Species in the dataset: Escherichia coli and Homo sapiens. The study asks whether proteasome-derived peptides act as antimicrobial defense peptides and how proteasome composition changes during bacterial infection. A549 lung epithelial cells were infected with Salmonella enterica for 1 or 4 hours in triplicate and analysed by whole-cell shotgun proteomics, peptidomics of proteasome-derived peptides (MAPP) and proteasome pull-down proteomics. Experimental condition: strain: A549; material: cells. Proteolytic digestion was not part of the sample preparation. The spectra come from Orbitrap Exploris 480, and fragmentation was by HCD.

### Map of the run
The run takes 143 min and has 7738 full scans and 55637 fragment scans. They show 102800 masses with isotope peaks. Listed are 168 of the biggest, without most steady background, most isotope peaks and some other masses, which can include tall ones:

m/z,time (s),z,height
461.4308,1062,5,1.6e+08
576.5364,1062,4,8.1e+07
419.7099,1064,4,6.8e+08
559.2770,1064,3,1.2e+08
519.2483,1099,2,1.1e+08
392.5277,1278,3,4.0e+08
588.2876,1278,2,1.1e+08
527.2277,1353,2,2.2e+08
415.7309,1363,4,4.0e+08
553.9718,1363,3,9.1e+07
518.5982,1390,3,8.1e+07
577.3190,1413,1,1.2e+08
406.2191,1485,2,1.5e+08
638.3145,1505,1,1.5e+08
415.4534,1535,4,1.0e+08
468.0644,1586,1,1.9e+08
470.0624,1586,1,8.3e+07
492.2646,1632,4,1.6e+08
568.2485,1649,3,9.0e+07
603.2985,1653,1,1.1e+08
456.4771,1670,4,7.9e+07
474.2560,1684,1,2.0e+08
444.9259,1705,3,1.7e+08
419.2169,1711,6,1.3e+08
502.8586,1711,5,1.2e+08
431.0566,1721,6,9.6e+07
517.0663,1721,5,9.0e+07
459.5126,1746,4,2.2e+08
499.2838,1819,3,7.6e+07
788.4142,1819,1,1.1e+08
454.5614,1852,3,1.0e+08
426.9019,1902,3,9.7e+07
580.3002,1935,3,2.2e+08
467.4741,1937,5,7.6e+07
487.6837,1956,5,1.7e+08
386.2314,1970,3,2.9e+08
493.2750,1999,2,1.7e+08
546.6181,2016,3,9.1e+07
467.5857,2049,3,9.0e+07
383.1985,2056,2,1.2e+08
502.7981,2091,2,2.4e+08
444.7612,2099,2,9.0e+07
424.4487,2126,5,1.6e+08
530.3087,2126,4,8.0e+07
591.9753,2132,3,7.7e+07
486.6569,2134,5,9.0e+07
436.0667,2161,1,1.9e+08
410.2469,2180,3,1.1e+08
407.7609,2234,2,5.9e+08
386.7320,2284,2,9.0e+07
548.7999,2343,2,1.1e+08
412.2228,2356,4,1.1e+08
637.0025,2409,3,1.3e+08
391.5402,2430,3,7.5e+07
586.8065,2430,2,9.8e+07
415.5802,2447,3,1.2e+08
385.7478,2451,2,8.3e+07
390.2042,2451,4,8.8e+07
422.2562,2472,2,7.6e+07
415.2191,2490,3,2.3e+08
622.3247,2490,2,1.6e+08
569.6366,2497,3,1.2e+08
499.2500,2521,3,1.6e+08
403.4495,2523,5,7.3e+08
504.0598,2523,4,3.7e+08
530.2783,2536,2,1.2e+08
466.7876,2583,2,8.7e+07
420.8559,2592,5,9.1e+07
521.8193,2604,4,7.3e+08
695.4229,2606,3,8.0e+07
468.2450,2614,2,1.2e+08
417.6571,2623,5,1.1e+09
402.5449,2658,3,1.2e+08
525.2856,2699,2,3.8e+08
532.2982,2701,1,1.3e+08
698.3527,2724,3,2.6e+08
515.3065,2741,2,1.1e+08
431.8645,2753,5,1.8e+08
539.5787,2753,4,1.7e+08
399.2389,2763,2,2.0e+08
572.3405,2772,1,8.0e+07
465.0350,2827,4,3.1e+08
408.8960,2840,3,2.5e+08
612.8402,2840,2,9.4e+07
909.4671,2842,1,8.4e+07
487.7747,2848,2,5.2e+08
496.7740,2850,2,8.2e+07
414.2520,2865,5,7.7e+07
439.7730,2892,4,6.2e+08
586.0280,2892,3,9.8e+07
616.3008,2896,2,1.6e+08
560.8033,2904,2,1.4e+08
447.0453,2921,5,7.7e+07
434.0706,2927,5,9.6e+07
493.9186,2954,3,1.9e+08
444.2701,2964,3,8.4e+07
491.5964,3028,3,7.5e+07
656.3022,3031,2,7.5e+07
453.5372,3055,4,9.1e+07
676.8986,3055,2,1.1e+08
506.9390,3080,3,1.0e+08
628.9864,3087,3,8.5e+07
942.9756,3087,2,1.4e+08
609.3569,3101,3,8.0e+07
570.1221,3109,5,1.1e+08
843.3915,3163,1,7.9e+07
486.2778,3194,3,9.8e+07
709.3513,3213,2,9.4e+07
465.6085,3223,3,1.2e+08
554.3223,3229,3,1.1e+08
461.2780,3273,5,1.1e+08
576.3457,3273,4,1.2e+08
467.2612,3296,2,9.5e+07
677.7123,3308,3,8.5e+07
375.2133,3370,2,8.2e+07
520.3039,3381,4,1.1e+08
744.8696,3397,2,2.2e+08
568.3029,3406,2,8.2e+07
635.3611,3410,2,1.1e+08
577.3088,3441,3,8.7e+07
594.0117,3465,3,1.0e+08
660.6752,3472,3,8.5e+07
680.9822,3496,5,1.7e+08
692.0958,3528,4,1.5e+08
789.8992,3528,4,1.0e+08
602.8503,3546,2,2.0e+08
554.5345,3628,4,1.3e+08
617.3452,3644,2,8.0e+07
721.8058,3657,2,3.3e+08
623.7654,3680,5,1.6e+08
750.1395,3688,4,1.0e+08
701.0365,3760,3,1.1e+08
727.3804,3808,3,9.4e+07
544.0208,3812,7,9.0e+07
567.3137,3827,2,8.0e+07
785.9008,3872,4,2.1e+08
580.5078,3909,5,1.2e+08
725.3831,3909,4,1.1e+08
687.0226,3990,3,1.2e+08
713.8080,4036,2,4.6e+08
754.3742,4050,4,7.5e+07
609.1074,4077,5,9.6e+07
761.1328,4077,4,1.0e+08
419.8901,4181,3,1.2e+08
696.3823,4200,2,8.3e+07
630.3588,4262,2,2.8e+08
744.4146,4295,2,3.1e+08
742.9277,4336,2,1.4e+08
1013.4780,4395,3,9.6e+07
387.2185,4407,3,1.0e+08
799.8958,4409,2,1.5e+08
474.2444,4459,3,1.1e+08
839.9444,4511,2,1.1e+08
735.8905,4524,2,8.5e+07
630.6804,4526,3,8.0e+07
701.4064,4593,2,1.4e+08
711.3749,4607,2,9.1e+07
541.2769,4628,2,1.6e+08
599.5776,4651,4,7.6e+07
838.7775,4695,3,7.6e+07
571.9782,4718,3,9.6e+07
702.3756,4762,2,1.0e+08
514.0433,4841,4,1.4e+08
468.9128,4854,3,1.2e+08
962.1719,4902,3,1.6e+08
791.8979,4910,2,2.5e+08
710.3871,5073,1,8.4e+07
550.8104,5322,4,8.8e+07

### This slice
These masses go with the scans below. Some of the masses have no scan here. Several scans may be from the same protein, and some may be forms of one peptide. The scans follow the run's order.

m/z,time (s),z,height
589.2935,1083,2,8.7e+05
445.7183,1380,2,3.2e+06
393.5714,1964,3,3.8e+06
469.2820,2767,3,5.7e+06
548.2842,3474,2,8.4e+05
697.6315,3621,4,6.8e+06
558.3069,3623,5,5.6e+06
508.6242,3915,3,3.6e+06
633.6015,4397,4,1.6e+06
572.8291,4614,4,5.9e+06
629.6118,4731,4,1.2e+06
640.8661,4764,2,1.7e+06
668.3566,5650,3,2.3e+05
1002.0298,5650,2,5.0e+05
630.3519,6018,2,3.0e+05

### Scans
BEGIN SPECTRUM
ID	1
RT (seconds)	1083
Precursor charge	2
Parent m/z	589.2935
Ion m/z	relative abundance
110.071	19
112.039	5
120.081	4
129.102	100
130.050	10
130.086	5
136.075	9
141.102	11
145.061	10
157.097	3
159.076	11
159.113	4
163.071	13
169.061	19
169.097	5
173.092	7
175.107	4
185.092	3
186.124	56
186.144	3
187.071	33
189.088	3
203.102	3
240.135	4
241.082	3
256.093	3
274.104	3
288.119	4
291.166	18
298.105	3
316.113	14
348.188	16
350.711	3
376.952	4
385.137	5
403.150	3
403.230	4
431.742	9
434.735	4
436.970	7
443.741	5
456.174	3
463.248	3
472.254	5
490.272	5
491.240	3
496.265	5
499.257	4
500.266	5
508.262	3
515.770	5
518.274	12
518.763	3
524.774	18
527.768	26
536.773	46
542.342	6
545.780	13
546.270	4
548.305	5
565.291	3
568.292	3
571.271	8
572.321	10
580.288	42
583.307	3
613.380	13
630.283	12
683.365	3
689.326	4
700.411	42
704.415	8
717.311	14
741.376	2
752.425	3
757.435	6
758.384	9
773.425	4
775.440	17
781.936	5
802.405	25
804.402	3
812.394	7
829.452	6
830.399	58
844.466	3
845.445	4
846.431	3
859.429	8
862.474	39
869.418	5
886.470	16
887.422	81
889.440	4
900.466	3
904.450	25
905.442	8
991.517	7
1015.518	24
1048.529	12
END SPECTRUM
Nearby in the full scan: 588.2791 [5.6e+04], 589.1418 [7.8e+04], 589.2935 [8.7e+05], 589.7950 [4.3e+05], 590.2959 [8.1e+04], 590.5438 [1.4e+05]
Peaks accounted for:
* 163.07 = y2
* 291.17 = y3
* 348.19 = y4
* 548.31 = y6
* 775.44 = y8
* 862.47 = y9
* 431.74 = y9++
* 991.52 = y10
* 496.27 = y10++
* 1048.53 = y11
* 524.77 = y11++
* 130.05 = b1
* 187.07 = b2
* 316.11 = b3
* 403.15 = b4
* 630.28 = b6
* 717.31 = b7
* 830.40 = b8
* 887.42 = b9
* 1015.52 = b10
* 508.26 = b10++
* 536.77 = b11++
* 145.06 = y2-H2O
* 757.44 = y8-H2O
* 844.47 = y9-H2O
* 845.45 = y9-NH3
* 515.77 = y11-H2O++
* 169.06 = b2-H2O
* 298.11 = b3-H2O
* 385.14 = b4-H2O
* 456.17 = b5-H2O
* 812.39 = b8-H2O
* 869.42 = b9-H2O
* 499.26 = b10-H2O++
* 527.77 = b11-H2O++
* 159.08 = a2
* 288.12 = a3
* 689.33 = a7
* 802.41 = a8
* 859.43 = a9
* 580.29 = parent-H2O++
* 186.12 = internal GK
* 256.09 = internal GES-H2O
* 274.10 = internal GES
Candidates, best first:
1. (ac)-SGESARSLGKGS - very high
From: Glutathione S-transferase omega-1 (GSTO1, P78417)

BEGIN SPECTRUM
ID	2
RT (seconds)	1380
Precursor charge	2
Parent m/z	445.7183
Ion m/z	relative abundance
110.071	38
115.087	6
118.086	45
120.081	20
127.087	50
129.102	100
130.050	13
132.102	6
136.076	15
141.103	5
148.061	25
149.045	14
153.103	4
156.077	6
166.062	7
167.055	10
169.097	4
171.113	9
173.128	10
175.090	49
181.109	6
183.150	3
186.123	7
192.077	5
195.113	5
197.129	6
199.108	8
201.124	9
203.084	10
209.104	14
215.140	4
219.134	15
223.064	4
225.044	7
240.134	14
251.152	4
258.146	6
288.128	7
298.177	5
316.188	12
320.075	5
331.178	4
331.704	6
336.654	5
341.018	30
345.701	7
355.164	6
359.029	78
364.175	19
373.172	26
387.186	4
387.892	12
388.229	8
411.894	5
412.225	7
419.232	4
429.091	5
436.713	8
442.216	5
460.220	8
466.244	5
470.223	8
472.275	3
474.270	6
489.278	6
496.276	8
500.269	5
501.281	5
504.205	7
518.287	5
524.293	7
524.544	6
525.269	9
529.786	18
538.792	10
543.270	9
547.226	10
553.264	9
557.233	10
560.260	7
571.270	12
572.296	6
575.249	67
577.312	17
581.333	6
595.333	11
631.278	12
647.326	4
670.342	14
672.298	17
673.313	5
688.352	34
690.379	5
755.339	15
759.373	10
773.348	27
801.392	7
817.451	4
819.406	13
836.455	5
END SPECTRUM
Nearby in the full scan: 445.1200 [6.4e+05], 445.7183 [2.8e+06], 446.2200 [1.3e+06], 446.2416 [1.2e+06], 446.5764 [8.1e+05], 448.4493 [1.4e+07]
Peaks accounted for:
* 118.09 = y1
* 219.13 = y2
* 316.19 = y3
* 560.26 = y5
* 688.35 = y6
* 819.41 = y7
* 203.08 = b2
* 331.18 = b3
* 460.22 = b4
* 575.25 = b5
* 288.13 = b5++
* 672.30 = b6
* 336.65 = b6++
* 773.35 = b7
* 387.19 = b7++
* 201.12 = y2-H2O
* 298.18 = y3-H2O
* 670.34 = y6-H2O
* 801.39 = y7-H2O
* 442.22 = b4-H2O
* 557.23 = b5-H2O
* 755.34 = b7-H2O
* 175.09 = a2
* 436.71 = parent-H2O++
* 355.16 = internal KED-H2O
* 373.17 = internal KED
* 470.22 = internal KEDP
Candidates, best first:
1. AMKEDPTV - very high
From: Glutathione S-transferase omega-1 (GSTO1, P78417)

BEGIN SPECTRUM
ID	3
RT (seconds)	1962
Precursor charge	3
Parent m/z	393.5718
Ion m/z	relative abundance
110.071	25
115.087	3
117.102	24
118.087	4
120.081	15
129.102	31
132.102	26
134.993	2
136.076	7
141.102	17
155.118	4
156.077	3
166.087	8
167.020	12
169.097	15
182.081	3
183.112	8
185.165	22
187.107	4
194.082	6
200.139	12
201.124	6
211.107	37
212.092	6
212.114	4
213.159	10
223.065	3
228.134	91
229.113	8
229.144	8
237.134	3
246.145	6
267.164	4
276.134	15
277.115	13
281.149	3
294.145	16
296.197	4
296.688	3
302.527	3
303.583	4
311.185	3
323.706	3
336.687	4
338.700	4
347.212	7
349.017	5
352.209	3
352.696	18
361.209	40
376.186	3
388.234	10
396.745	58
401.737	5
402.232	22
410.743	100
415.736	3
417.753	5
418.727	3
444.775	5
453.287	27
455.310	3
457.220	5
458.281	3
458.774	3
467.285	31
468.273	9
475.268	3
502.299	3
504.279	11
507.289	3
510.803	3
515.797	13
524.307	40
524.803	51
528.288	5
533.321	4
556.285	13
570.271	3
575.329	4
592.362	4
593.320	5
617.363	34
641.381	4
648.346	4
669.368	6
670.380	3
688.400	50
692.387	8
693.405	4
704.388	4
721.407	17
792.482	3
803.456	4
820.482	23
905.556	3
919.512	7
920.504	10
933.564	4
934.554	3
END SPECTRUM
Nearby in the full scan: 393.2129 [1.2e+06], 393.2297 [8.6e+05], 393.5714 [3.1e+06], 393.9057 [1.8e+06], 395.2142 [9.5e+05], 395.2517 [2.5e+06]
Peaks accounted for:
* 132.10 = y1
* 246.15 = y2
* 455.31 = b4
* 592.36 = b5
* 296.69 = b5++
* 721.41 = b6
* 361.21 = b6++
* 820.48 = b7
* 410.74 = b7++
* 933.56 = b8
* 467.29 = b8++
* 524.31 = b9++
* 228.13 = y2-H2O
* 169.10 = b2-NH3
* 141.10 = b3-H2O++
* 704.39 = b6-NH3
* 352.70 = b6-NH3++
* 803.46 = b7-NH3
* 401.74 = b7-H2O++
* 402.23 = b7-NH3++
* 458.28 = b8-H2O++
* 458.77 = b8-NH3++
* 515.80 = b9-NH3++
* 792.48 = a7
* 110.07 = imm(H)
Candidates, best first:
1. KGIRHEVINI - very high
From: Glutathione S-transferase omega-1 (GSTO1, P78417)

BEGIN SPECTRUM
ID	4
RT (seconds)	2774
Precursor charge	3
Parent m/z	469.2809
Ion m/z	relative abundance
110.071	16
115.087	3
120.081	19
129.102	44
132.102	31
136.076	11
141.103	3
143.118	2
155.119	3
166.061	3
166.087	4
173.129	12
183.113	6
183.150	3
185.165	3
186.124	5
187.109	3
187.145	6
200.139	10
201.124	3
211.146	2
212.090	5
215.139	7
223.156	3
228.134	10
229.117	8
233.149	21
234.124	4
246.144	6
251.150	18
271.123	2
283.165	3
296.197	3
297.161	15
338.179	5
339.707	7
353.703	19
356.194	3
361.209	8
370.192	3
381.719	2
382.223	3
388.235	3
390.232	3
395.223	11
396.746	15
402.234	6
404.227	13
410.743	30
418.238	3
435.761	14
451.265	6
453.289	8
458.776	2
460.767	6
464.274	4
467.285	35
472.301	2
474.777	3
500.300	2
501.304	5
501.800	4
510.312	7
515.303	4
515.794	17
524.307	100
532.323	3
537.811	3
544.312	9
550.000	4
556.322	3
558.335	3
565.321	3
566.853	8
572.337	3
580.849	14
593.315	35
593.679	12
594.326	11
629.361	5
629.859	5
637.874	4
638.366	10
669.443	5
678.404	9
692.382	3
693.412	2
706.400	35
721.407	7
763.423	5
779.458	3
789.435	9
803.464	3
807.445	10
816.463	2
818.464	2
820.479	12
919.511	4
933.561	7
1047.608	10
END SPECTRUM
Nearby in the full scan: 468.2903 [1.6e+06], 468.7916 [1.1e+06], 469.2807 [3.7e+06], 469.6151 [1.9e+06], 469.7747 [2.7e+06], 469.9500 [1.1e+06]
Compared with scan 3, the neutral mass is about 227.13 Da heavier. Recurring here: scan 3's b6++, b7, b7++, b8, b8++, b9++, y1 and y2.
Peaks accounted for:
* 132.10 = y1
* 246.14 = y2
* 186.12 = b2
* 721.41 = b6
* 361.21 = b6++
* 820.48 = b7
* 410.74 = b7++
* 933.56 = b8
* 467.29 = b8++
* 1047.61 = b9
* 524.31 = b9++
* 580.85 = b10++
* 637.87 = b11++
* 228.13 = y2-H2O
* 229.12 = y2-NH3
* 141.10 = b3-H2O++
* 402.23 = b7-NH3++
* 458.78 = b8-NH3++
* 515.30 = b9-H2O++
* 515.79 = b9-NH3++
* 572.34 = b10-NH3++
* 629.36 = b11-NH3++
* 693.41 = a6
* 464.27 = internal GIRH
* 110.07 = imm(H)
* 629.86 = b11-NH3++ M+1
Candidates, best first:
1. KGIRHEVININL - very high
From: Glutathione S-transferase omega-1 (GSTO1, P78417)

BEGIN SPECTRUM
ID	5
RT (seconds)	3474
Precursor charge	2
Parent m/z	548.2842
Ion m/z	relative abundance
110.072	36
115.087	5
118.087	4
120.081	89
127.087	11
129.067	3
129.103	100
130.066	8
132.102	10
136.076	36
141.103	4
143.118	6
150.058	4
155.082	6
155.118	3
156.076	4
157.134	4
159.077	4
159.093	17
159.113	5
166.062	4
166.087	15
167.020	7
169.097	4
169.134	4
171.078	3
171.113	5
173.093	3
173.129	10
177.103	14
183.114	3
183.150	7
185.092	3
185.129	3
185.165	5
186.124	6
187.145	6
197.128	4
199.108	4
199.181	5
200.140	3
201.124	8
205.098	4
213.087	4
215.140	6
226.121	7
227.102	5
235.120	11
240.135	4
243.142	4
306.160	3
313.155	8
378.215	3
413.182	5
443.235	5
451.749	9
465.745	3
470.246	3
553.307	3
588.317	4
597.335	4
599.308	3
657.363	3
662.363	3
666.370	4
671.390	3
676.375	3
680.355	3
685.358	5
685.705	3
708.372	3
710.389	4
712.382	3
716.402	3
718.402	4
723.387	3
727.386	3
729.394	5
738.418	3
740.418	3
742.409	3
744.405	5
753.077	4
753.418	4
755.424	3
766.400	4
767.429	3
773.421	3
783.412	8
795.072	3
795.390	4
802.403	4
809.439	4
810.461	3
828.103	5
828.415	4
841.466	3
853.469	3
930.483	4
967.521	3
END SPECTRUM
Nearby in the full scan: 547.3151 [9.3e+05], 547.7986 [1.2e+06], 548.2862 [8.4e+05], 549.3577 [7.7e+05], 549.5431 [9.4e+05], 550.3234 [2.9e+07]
Peaks accounted for:
* 166.09 = y1
* 313.16 = y2
* 243.14 = b2
* 597.34 = b5
* 783.41 = b6
* 930.48 = b7
* 465.75 = b7++
* 226.12 = b2-NH3
* 755.42 = a6
* 413.18 = internal PEW
* 120.08 = imm(F)
* 159.09 = imm(W)
Candidates, best first:
1. KNKPEWFF - low
From: Glutathione S-transferase omega-1 (GSTO1, P78417), if the peptide is right

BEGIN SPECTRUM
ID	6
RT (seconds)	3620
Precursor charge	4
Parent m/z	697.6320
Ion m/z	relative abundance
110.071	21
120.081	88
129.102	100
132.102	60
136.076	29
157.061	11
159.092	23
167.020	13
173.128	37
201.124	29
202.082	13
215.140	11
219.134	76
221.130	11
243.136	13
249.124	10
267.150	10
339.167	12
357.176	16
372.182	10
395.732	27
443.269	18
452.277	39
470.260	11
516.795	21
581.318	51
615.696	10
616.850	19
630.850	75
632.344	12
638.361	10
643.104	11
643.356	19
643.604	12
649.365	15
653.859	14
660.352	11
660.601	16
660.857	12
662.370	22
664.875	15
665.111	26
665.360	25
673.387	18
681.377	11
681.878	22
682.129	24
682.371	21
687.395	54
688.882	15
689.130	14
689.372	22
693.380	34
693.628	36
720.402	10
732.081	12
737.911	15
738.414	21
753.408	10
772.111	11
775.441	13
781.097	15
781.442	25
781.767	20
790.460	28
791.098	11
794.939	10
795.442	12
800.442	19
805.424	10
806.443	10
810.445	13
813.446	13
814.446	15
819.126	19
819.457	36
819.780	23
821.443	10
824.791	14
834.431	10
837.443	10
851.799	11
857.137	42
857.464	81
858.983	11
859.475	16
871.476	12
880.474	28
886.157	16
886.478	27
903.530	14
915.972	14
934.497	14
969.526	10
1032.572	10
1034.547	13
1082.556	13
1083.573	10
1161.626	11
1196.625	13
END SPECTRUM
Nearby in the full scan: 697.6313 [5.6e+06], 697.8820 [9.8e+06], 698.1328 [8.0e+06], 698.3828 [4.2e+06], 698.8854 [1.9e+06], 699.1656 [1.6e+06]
Peaks accounted for:
* 132.10 = y1
* 219.13 = y2
* 662.37 = b5
* 790.46 = b6
* 395.73 = b6++
* 903.53 = b7
* 452.28 = b7++
* 1032.57 = b8
* 516.80 = b8++
* 1161.63 = b9
* 581.32 = b9++
* 630.85 = b10++
* 687.40 = b11++
* 737.91 = b12++
* 794.94 = b13++
* 858.98 = b14++
* 615.70 = b15+++
* 649.37 = b16+++
* 732.08 = b18+++
* 781.10 = b19+++
* 819.13 = b21+++
* 857.14 = b22+++
* 886.16 = b23+++
* 201.12 = y2-H2O
* 372.18 = y4-H2O
* 805.42 = y15-NH3++
* 443.27 = b7-H2O++
* 693.38 = parent-NH3++++
* 120.08 = imm(F)
* 693.63 = parent-NH3++++ M+1
* 738.41 = b12++ M+1
* 795.44 = b13++ M+1
* 819.46 = b21+++ M+1
* 857.46 = b22+++ M+1
Candidates, best first:
1. RKEFTKLEEVLTNKKTTFFGGNSI - very high
From: Glutathione S-transferase omega-1 (GSTO1, P78417)

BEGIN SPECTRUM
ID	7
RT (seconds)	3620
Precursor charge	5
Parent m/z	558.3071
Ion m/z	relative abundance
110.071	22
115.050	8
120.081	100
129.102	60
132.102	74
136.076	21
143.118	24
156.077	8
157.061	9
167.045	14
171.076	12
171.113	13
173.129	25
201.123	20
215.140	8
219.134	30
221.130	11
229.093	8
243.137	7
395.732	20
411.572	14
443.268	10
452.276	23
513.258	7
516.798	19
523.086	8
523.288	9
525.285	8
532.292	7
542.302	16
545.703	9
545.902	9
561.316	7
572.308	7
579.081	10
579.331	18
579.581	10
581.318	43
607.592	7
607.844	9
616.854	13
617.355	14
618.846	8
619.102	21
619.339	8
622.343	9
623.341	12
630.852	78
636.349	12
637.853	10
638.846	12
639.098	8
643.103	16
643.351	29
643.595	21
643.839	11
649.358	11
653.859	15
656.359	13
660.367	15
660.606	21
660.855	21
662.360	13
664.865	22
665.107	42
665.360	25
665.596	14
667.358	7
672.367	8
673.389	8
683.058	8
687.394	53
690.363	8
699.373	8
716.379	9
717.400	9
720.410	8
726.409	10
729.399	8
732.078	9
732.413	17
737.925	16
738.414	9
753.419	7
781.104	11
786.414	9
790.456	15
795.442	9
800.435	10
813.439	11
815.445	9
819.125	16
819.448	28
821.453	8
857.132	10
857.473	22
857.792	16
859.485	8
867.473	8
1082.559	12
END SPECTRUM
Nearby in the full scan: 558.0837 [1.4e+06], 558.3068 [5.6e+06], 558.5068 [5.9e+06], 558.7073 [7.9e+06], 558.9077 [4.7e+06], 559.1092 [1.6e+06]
Same neutral mass as scan 6, in a different charge state and at about the same time. Recurring here: that scan's b11++, b12++, b18+++, b19+++, b21+++, b22+++, y1 and y2.
Peaks accounted for:
* 132.10 = y1
* 219.13 = y2
* 561.32 = b4
* 662.36 = b5
* 790.46 = b6
* 395.73 = b6++
* 452.28 = b7++
* 516.80 = b8++
* 581.32 = b9++
* 630.85 = b10++
* 687.39 = b11++
* 737.93 = b12++
* 683.06 = b17+++
* 732.08 = b18+++
* 781.10 = b19+++
* 819.13 = b21+++
* 857.13 = b22+++
* 201.12 = y2-H2O
* 443.27 = b7-H2O++
* 572.31 = b9-H2O++
* 622.34 = b10-NH3++
* 729.40 = b12-NH3++
* 229.09 = internal GGN
* 120.08 = imm(F)
* 732.41 = b18+++ M+1
* 857.47 = b22+++ M+1
Candidates, best first:
1. RKEFTKLEEVLTNKKTTFFGGNSI - very high
From: Glutathione S-transferase omega-1 (GSTO1, P78417)

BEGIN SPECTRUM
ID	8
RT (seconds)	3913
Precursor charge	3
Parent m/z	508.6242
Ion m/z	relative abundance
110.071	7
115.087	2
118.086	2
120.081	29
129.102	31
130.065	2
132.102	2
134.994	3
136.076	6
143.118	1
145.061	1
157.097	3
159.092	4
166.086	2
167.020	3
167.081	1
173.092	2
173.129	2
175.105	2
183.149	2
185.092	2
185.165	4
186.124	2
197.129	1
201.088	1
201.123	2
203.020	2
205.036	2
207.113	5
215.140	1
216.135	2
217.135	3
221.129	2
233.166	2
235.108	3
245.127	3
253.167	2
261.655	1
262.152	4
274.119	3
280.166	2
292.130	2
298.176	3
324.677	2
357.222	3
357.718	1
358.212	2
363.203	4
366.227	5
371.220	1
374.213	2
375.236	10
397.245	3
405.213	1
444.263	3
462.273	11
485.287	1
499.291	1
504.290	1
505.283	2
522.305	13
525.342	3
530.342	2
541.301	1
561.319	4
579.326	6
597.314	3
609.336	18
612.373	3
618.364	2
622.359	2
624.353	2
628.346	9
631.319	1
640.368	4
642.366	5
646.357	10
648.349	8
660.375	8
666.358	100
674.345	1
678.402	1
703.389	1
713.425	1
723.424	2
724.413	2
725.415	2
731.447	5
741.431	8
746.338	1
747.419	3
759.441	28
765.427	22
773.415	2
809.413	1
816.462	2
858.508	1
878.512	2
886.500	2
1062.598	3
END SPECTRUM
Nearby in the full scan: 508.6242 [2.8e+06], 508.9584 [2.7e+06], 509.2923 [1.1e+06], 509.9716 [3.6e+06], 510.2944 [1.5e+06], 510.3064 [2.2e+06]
Peaks accounted for:
* 262.15 = y2
* 375.24 = y3
* 522.31 = y4
* 261.66 = y4++
* 609.34 = y5
* 666.36 = y6
* 765.43 = y7
* 878.51 = y8
* 1062.60 = y10
* 235.11 = b2
* 363.20 = b3
* 462.27 = b4
* 280.17 = b5++
* 646.36 = b6
* 759.44 = b7
* 858.51 = b8
* 245.13 = y2-NH3
* 357.22 = y3-H2O
* 358.21 = y3-NH3
* 504.29 = y4-H2O
* 505.28 = y4-NH3
* 648.35 = y6-H2O
* 324.68 = y6-H2O++
* 747.42 = y7-H2O
* 374.21 = y7-H2O++
* 444.26 = b4-H2O
* 628.35 = b6-H2O
* 741.43 = b7-H2O
* 371.22 = b7-H2O++
* 207.11 = a2
* 618.36 = a6
* 731.45 = a7
* 129.10 = internal VG-CO
* 145.06 = internal GS
* 157.10 = internal VG
* 167.08 = internal PS-H2O
* 173.13 = internal SL-CO
* 185.09 = internal PS
* 197.13 = internal VP
* 201.12 = internal SL
* 216.14 = internal SK
* 274.12 = internal GSF-H2O
* 292.13 = internal GSF
* 298.18 = internal PSL
* 397.25 = internal VPSL
* 405.21 = internal GSFI
* 541.30 = internal PSLVGS
* 120.08 = imm(F)
Candidates, best first:
1. FSKVPSLVGSFIRS - very high
From: Glutathione S-transferase omega-1 (GSTO1, P78417)

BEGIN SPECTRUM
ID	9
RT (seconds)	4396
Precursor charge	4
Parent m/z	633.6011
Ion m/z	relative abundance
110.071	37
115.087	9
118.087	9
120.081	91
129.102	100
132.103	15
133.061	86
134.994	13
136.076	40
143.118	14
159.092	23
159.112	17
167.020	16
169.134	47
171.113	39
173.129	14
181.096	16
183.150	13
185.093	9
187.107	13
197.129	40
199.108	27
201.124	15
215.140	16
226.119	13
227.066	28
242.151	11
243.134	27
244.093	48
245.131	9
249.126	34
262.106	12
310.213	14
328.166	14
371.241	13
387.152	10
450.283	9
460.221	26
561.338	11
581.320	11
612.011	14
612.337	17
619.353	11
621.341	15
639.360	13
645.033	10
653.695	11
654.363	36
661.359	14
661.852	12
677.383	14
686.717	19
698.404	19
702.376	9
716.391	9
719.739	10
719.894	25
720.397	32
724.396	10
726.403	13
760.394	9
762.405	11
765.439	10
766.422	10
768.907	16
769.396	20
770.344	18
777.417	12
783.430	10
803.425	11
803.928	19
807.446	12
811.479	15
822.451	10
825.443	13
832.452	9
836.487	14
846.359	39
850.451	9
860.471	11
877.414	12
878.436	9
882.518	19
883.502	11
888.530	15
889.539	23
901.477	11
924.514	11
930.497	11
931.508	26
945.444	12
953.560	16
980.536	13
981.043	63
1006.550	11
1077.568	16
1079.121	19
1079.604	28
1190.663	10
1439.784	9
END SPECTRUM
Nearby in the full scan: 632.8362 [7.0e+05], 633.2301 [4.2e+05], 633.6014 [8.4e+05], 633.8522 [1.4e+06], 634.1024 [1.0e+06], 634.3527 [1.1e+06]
Peaks accounted for:
* 133.06 = y1
* 262.11 = y2
* 371.24 = b3
* 783.43 = b6
* 930.50 = b7
* 1077.57 = b8
* 724.40 = b11++
* 931.51 = b15++
* 621.34 = b15+++
* 981.04 = b16++
* 654.36 = b16+++
* 686.72 = b17+++
* 1079.12 = b18++
* 719.74 = b18+++
* 244.09 = y2-H2O
* 765.44 = y7-H2O
* 766.42 = y7-NH3
* 226.12 = b2-NH3
* 450.28 = b4-H2O
* 310.21 = internal LVP
* 120.08 = imm(F)
* 159.09 = imm(W)
Candidates, best first:
1. KNKPEWFFKKNPFGLVPVLEN - very high
From: Glutathione S-transferase omega-1 (GSTO1, P78417)

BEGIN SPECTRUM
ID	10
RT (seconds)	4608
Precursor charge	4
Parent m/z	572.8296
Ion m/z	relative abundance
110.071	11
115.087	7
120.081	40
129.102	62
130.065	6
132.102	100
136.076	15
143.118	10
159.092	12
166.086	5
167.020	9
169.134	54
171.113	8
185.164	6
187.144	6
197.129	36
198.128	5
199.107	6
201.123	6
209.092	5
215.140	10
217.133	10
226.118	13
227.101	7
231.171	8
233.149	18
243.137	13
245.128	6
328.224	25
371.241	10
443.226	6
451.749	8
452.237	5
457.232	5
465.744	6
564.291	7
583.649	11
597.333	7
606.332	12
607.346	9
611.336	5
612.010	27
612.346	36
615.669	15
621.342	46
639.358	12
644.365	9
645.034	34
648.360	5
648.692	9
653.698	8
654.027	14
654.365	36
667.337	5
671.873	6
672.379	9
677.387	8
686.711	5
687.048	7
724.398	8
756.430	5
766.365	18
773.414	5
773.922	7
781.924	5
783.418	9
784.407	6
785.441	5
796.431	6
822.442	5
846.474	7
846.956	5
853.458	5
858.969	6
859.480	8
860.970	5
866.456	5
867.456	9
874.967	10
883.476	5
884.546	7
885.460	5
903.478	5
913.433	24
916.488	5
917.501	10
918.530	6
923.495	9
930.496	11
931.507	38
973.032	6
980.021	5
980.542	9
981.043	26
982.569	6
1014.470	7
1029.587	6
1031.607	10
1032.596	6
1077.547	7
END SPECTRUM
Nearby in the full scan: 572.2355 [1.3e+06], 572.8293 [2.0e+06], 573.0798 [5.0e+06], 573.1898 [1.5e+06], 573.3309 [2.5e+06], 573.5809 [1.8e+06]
Against scan 9, the neutral mass is about 243.09 Da lighter. The peaks in common include scan 9's b7, b8, b11++, b15++, b15+++, b16++, b16+++ and b17+++.
Peaks accounted for:
* 132.10 = y1
* 231.17 = y2
* 328.22 = y3
* 846.47 = y14++
* 371.24 = b3
* 597.33 = b5
* 783.42 = b6
* 930.50 = b7
* 465.74 = b7++
* 1077.55 = b8
* 724.40 = b11++
* 874.97 = b14++
* 583.65 = b14+++
* 931.51 = b15++
* 621.34 = b15+++
* 981.04 = b16++
* 654.37 = b16+++
* 1029.59 = b17++
* 686.71 = b17+++
* 226.12 = b2-NH3
* 457.23 = b7-NH3++
* 866.46 = b14-NH3++
* 120.08 = imm(F)
* 159.09 = imm(W)
* 687.05 = b17+++ M+1
Candidates, best first:
1. KNKPEWFFKKNPFGLVPVL - very high
From: Glutathione S-transferase omega-1 (GSTO1, P78417)

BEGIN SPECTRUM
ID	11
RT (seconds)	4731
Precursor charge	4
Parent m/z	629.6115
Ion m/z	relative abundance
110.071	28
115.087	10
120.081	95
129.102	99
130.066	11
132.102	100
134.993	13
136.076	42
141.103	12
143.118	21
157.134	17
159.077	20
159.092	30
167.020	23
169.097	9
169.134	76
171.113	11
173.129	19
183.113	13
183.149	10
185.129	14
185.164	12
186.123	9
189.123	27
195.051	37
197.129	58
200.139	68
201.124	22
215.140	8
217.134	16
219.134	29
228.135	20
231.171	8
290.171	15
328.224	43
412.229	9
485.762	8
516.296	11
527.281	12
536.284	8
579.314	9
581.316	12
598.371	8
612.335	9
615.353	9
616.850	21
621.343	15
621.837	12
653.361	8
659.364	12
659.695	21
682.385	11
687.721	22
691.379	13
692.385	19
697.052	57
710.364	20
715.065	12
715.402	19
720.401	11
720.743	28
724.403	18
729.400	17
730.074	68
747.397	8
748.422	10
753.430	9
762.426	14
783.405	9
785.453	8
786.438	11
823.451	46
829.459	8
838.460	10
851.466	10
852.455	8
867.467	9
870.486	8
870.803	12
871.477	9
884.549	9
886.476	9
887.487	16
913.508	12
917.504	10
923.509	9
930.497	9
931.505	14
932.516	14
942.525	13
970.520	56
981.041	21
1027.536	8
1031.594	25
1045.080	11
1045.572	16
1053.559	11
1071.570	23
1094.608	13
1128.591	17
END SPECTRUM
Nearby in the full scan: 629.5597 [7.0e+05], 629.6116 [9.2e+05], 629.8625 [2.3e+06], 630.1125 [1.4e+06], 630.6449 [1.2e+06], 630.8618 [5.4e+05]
Against scan 10, this peptide measures about 227.13 Da heavier. The peaks in common include scan 10's y1, y2 and y3. Shifted by that mass, divided by the ion's charge: that scan's b3 to 598.37 (b5 here), b7++ to 579.31 (b9++ here), b14+++ to 659.36 (b16+++ here), b15++ to 1045.08 (b17++ here), b15+++ to 697.05 (b17+++ here).
Peaks accounted for:
* 132.10 = y1
* 231.17 = y2
* 328.22 = y3
* 720.74 = y18+++
* 228.14 = b2
* 598.37 = b5
* 579.31 = b9++
* 659.36 = b16+++
* 1045.08 = b17++
* 697.05 = b17+++
* 1094.61 = b18++
* 730.07 = b18+++
* 762.43 = b19+++
* 200.14 = a2
* 120.08 = imm(F)
* 159.09 = imm(W)
* 659.70 = b16+++ M+1
Candidates, best first:
1. NLKNKPEWFFKKNPFGLVPVL - very high
From: Glutathione S-transferase omega-1 (GSTO1, P78417)

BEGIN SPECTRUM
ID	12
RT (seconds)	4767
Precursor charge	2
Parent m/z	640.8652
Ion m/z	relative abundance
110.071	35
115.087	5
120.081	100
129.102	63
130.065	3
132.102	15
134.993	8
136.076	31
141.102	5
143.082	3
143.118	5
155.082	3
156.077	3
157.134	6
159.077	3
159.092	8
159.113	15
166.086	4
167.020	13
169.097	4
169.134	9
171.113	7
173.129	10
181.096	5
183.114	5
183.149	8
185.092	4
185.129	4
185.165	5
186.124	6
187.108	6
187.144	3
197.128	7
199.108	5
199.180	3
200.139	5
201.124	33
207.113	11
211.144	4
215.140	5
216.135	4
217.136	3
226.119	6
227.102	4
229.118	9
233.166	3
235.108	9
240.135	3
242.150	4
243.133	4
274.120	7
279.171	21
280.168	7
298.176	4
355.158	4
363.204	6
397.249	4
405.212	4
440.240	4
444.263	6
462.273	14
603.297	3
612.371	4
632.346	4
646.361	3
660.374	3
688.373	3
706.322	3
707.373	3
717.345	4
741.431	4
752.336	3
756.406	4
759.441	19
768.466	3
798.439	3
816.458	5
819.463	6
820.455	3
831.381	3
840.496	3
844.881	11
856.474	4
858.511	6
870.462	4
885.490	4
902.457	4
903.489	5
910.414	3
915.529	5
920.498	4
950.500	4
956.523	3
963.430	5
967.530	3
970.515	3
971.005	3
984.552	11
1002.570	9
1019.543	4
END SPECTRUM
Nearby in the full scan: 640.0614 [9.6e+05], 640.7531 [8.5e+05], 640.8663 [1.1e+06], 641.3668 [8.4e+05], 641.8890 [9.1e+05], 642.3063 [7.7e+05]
Against scan 8, the neutral mass is about 243.13 Da lighter. The peaks in common include that scan's b2, b3, b4, b6, b7 and b8. Moved by the same mass: scan 8's y3 to 132.10 (y1 here), y4 to 279.17 (y2 here), y10 to 819.46 (y8 here).
Peaks accounted for:
* 132.10 = y1
* 279.17 = y2
* 819.46 = y8
* 235.11 = b2
* 363.20 = b3
* 462.27 = b4
* 646.36 = b6
* 759.44 = b7
* 858.51 = b8
* 915.53 = b9
* 1002.57 = b10
* 405.21 = y4-H2O
* 444.26 = b4-H2O
* 741.43 = b7-H2O
* 840.50 = b8-H2O
* 984.55 = b10-H2O
* 207.11 = a2
* 280.17 = internal PSL-H2O
* 298.18 = internal PSL
* 120.08 = imm(F)
Candidates, best first:
1. FSKVPSLVGSFI - very high
From: Glutathione S-transferase omega-1 (GSTO1, P78417)

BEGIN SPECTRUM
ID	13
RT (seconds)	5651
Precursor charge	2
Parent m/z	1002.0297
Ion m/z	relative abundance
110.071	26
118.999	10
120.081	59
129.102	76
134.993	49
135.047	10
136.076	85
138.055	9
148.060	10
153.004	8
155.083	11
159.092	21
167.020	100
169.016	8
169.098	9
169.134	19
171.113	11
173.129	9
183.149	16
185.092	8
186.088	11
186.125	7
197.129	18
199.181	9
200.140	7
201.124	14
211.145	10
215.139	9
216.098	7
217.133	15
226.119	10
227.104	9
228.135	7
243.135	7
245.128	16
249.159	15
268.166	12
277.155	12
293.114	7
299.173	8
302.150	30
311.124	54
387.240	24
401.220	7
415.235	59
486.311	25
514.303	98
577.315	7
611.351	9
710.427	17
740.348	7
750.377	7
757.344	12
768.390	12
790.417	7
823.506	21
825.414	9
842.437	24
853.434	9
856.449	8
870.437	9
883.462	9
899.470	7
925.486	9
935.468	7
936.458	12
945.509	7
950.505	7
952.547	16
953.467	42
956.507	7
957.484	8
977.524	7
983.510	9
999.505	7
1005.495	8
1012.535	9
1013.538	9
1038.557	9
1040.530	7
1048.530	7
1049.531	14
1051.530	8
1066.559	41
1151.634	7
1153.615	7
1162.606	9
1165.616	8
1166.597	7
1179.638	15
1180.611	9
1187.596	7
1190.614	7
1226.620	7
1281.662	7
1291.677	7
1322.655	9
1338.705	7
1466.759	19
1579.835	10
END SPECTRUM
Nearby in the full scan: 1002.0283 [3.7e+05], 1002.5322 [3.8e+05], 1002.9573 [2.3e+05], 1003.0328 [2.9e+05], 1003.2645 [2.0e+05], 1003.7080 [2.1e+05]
Peaks accounted for:
* 148.06 = y1
* 311.12 = y2
* 245.13 = b2
* 302.15 = b3
* 415.24 = b4
* 514.30 = b5
* 611.35 = b6
* 710.43 = b7
* 823.51 = b8
* 952.55 = b9
* 1153.62 = b11
* 1281.66 = b12
* 1338.71 = b13
* 1466.76 = b14
* 1579.84 = b15
* 293.11 = y2-H2O
* 217.13 = a2
* 387.24 = a4
* 299.17 = internal GQL
* 120.08 = imm(F)
* 136.08 = imm(Y)
Candidates, best first:
1. PFGLVPVLENSQGQLIYE - very high
From: Glutathione S-transferase omega-1 (GSTO1, P78417)

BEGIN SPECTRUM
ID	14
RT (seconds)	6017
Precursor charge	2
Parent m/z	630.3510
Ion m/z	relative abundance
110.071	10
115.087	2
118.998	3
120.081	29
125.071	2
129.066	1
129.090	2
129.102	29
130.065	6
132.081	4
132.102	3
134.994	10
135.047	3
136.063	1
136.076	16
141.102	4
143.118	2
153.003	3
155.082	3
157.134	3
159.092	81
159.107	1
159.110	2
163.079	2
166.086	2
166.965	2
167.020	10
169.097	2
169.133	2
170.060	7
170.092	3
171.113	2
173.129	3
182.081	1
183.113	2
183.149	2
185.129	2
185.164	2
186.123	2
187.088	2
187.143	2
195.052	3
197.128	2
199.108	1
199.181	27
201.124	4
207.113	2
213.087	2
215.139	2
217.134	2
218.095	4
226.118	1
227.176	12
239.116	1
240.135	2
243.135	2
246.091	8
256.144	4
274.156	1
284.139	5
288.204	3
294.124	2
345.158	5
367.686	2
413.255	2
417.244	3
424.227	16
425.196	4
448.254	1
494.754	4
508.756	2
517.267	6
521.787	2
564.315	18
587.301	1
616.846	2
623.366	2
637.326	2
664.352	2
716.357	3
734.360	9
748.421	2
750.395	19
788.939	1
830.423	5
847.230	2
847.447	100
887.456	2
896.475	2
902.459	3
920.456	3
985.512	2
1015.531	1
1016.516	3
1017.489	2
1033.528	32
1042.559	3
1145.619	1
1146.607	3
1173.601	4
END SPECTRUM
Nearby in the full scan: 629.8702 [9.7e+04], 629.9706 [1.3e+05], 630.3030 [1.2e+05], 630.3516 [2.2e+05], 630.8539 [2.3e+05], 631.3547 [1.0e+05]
Peaks accounted for:
* 132.10 = y1
* 288.20 = y2
* 417.24 = y3
* 564.32 = y4
* 750.40 = y5
* 847.45 = y6
* 424.23 = y6++
* 1033.53 = y7
* 517.27 = y7++
* 1146.61 = y8
* 227.18 = b2
* 413.26 = b3
* 830.42 = y6-NH3
* 508.76 = y7-NH3++
* 199.18 = a2
* 256.14 = internal WP-CO
* 284.14 = internal WP
* 716.36 = internal PWFER
* 120.08 = imm(F)
* 159.09 = imm(W)
Candidates, best first:
1. LIWPWFERL - very high
From: Glutathione S-transferase omega-1 (GSTO1, P78417) (or a close relative)

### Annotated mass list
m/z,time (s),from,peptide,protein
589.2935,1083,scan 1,(ac)-SGESARSLGKGS,GSTO1
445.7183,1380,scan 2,AMKEDPTV,GSTO1
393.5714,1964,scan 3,KGIRHEVINI,GSTO1
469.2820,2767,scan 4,KGIRHEVININL,GSTO1
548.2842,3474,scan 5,KNKPEWFF (only a guess),"GSTO1, if the peptide is right"
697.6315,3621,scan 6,RKEFTKLEEVLTNKKTTFFGGNSI,GSTO1
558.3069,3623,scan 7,RKEFTKLEEVLTNKKTTFFGGNSI,GSTO1
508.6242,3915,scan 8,FSKVPSLVGSFIRS,GSTO1
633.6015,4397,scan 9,KNKPEWFFKKNPFGLVPVLEN,GSTO1
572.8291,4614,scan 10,KNKPEWFFKKNPFGLVPVL,GSTO1
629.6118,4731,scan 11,NLKNKPEWFFKKNPFGLVPVL,GSTO1
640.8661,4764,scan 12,FSKVPSLVGSFI,GSTO1
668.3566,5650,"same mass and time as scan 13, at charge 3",PFGLVPVLENSQGQLIYE,GSTO1
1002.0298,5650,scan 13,PFGLVPVLENSQGQLIYE,GSTO1
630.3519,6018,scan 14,LIWPWFERL,GSTO1 (or a close relative)

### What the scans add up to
- Scans 1, 2, 3, 4, 6, 7, 8, 9, 10, 11, 12, 13 and 14: 12 peptides of Glutathione S-transferase omega-1 (GSTO1, P78417). These scans cover residues 2-13, 45-85, 120-133, 147-170, 176-184 and 205-212 of its 241 residues. 1 of the peptides could also come from a close relative. Scan 5 may belong here too.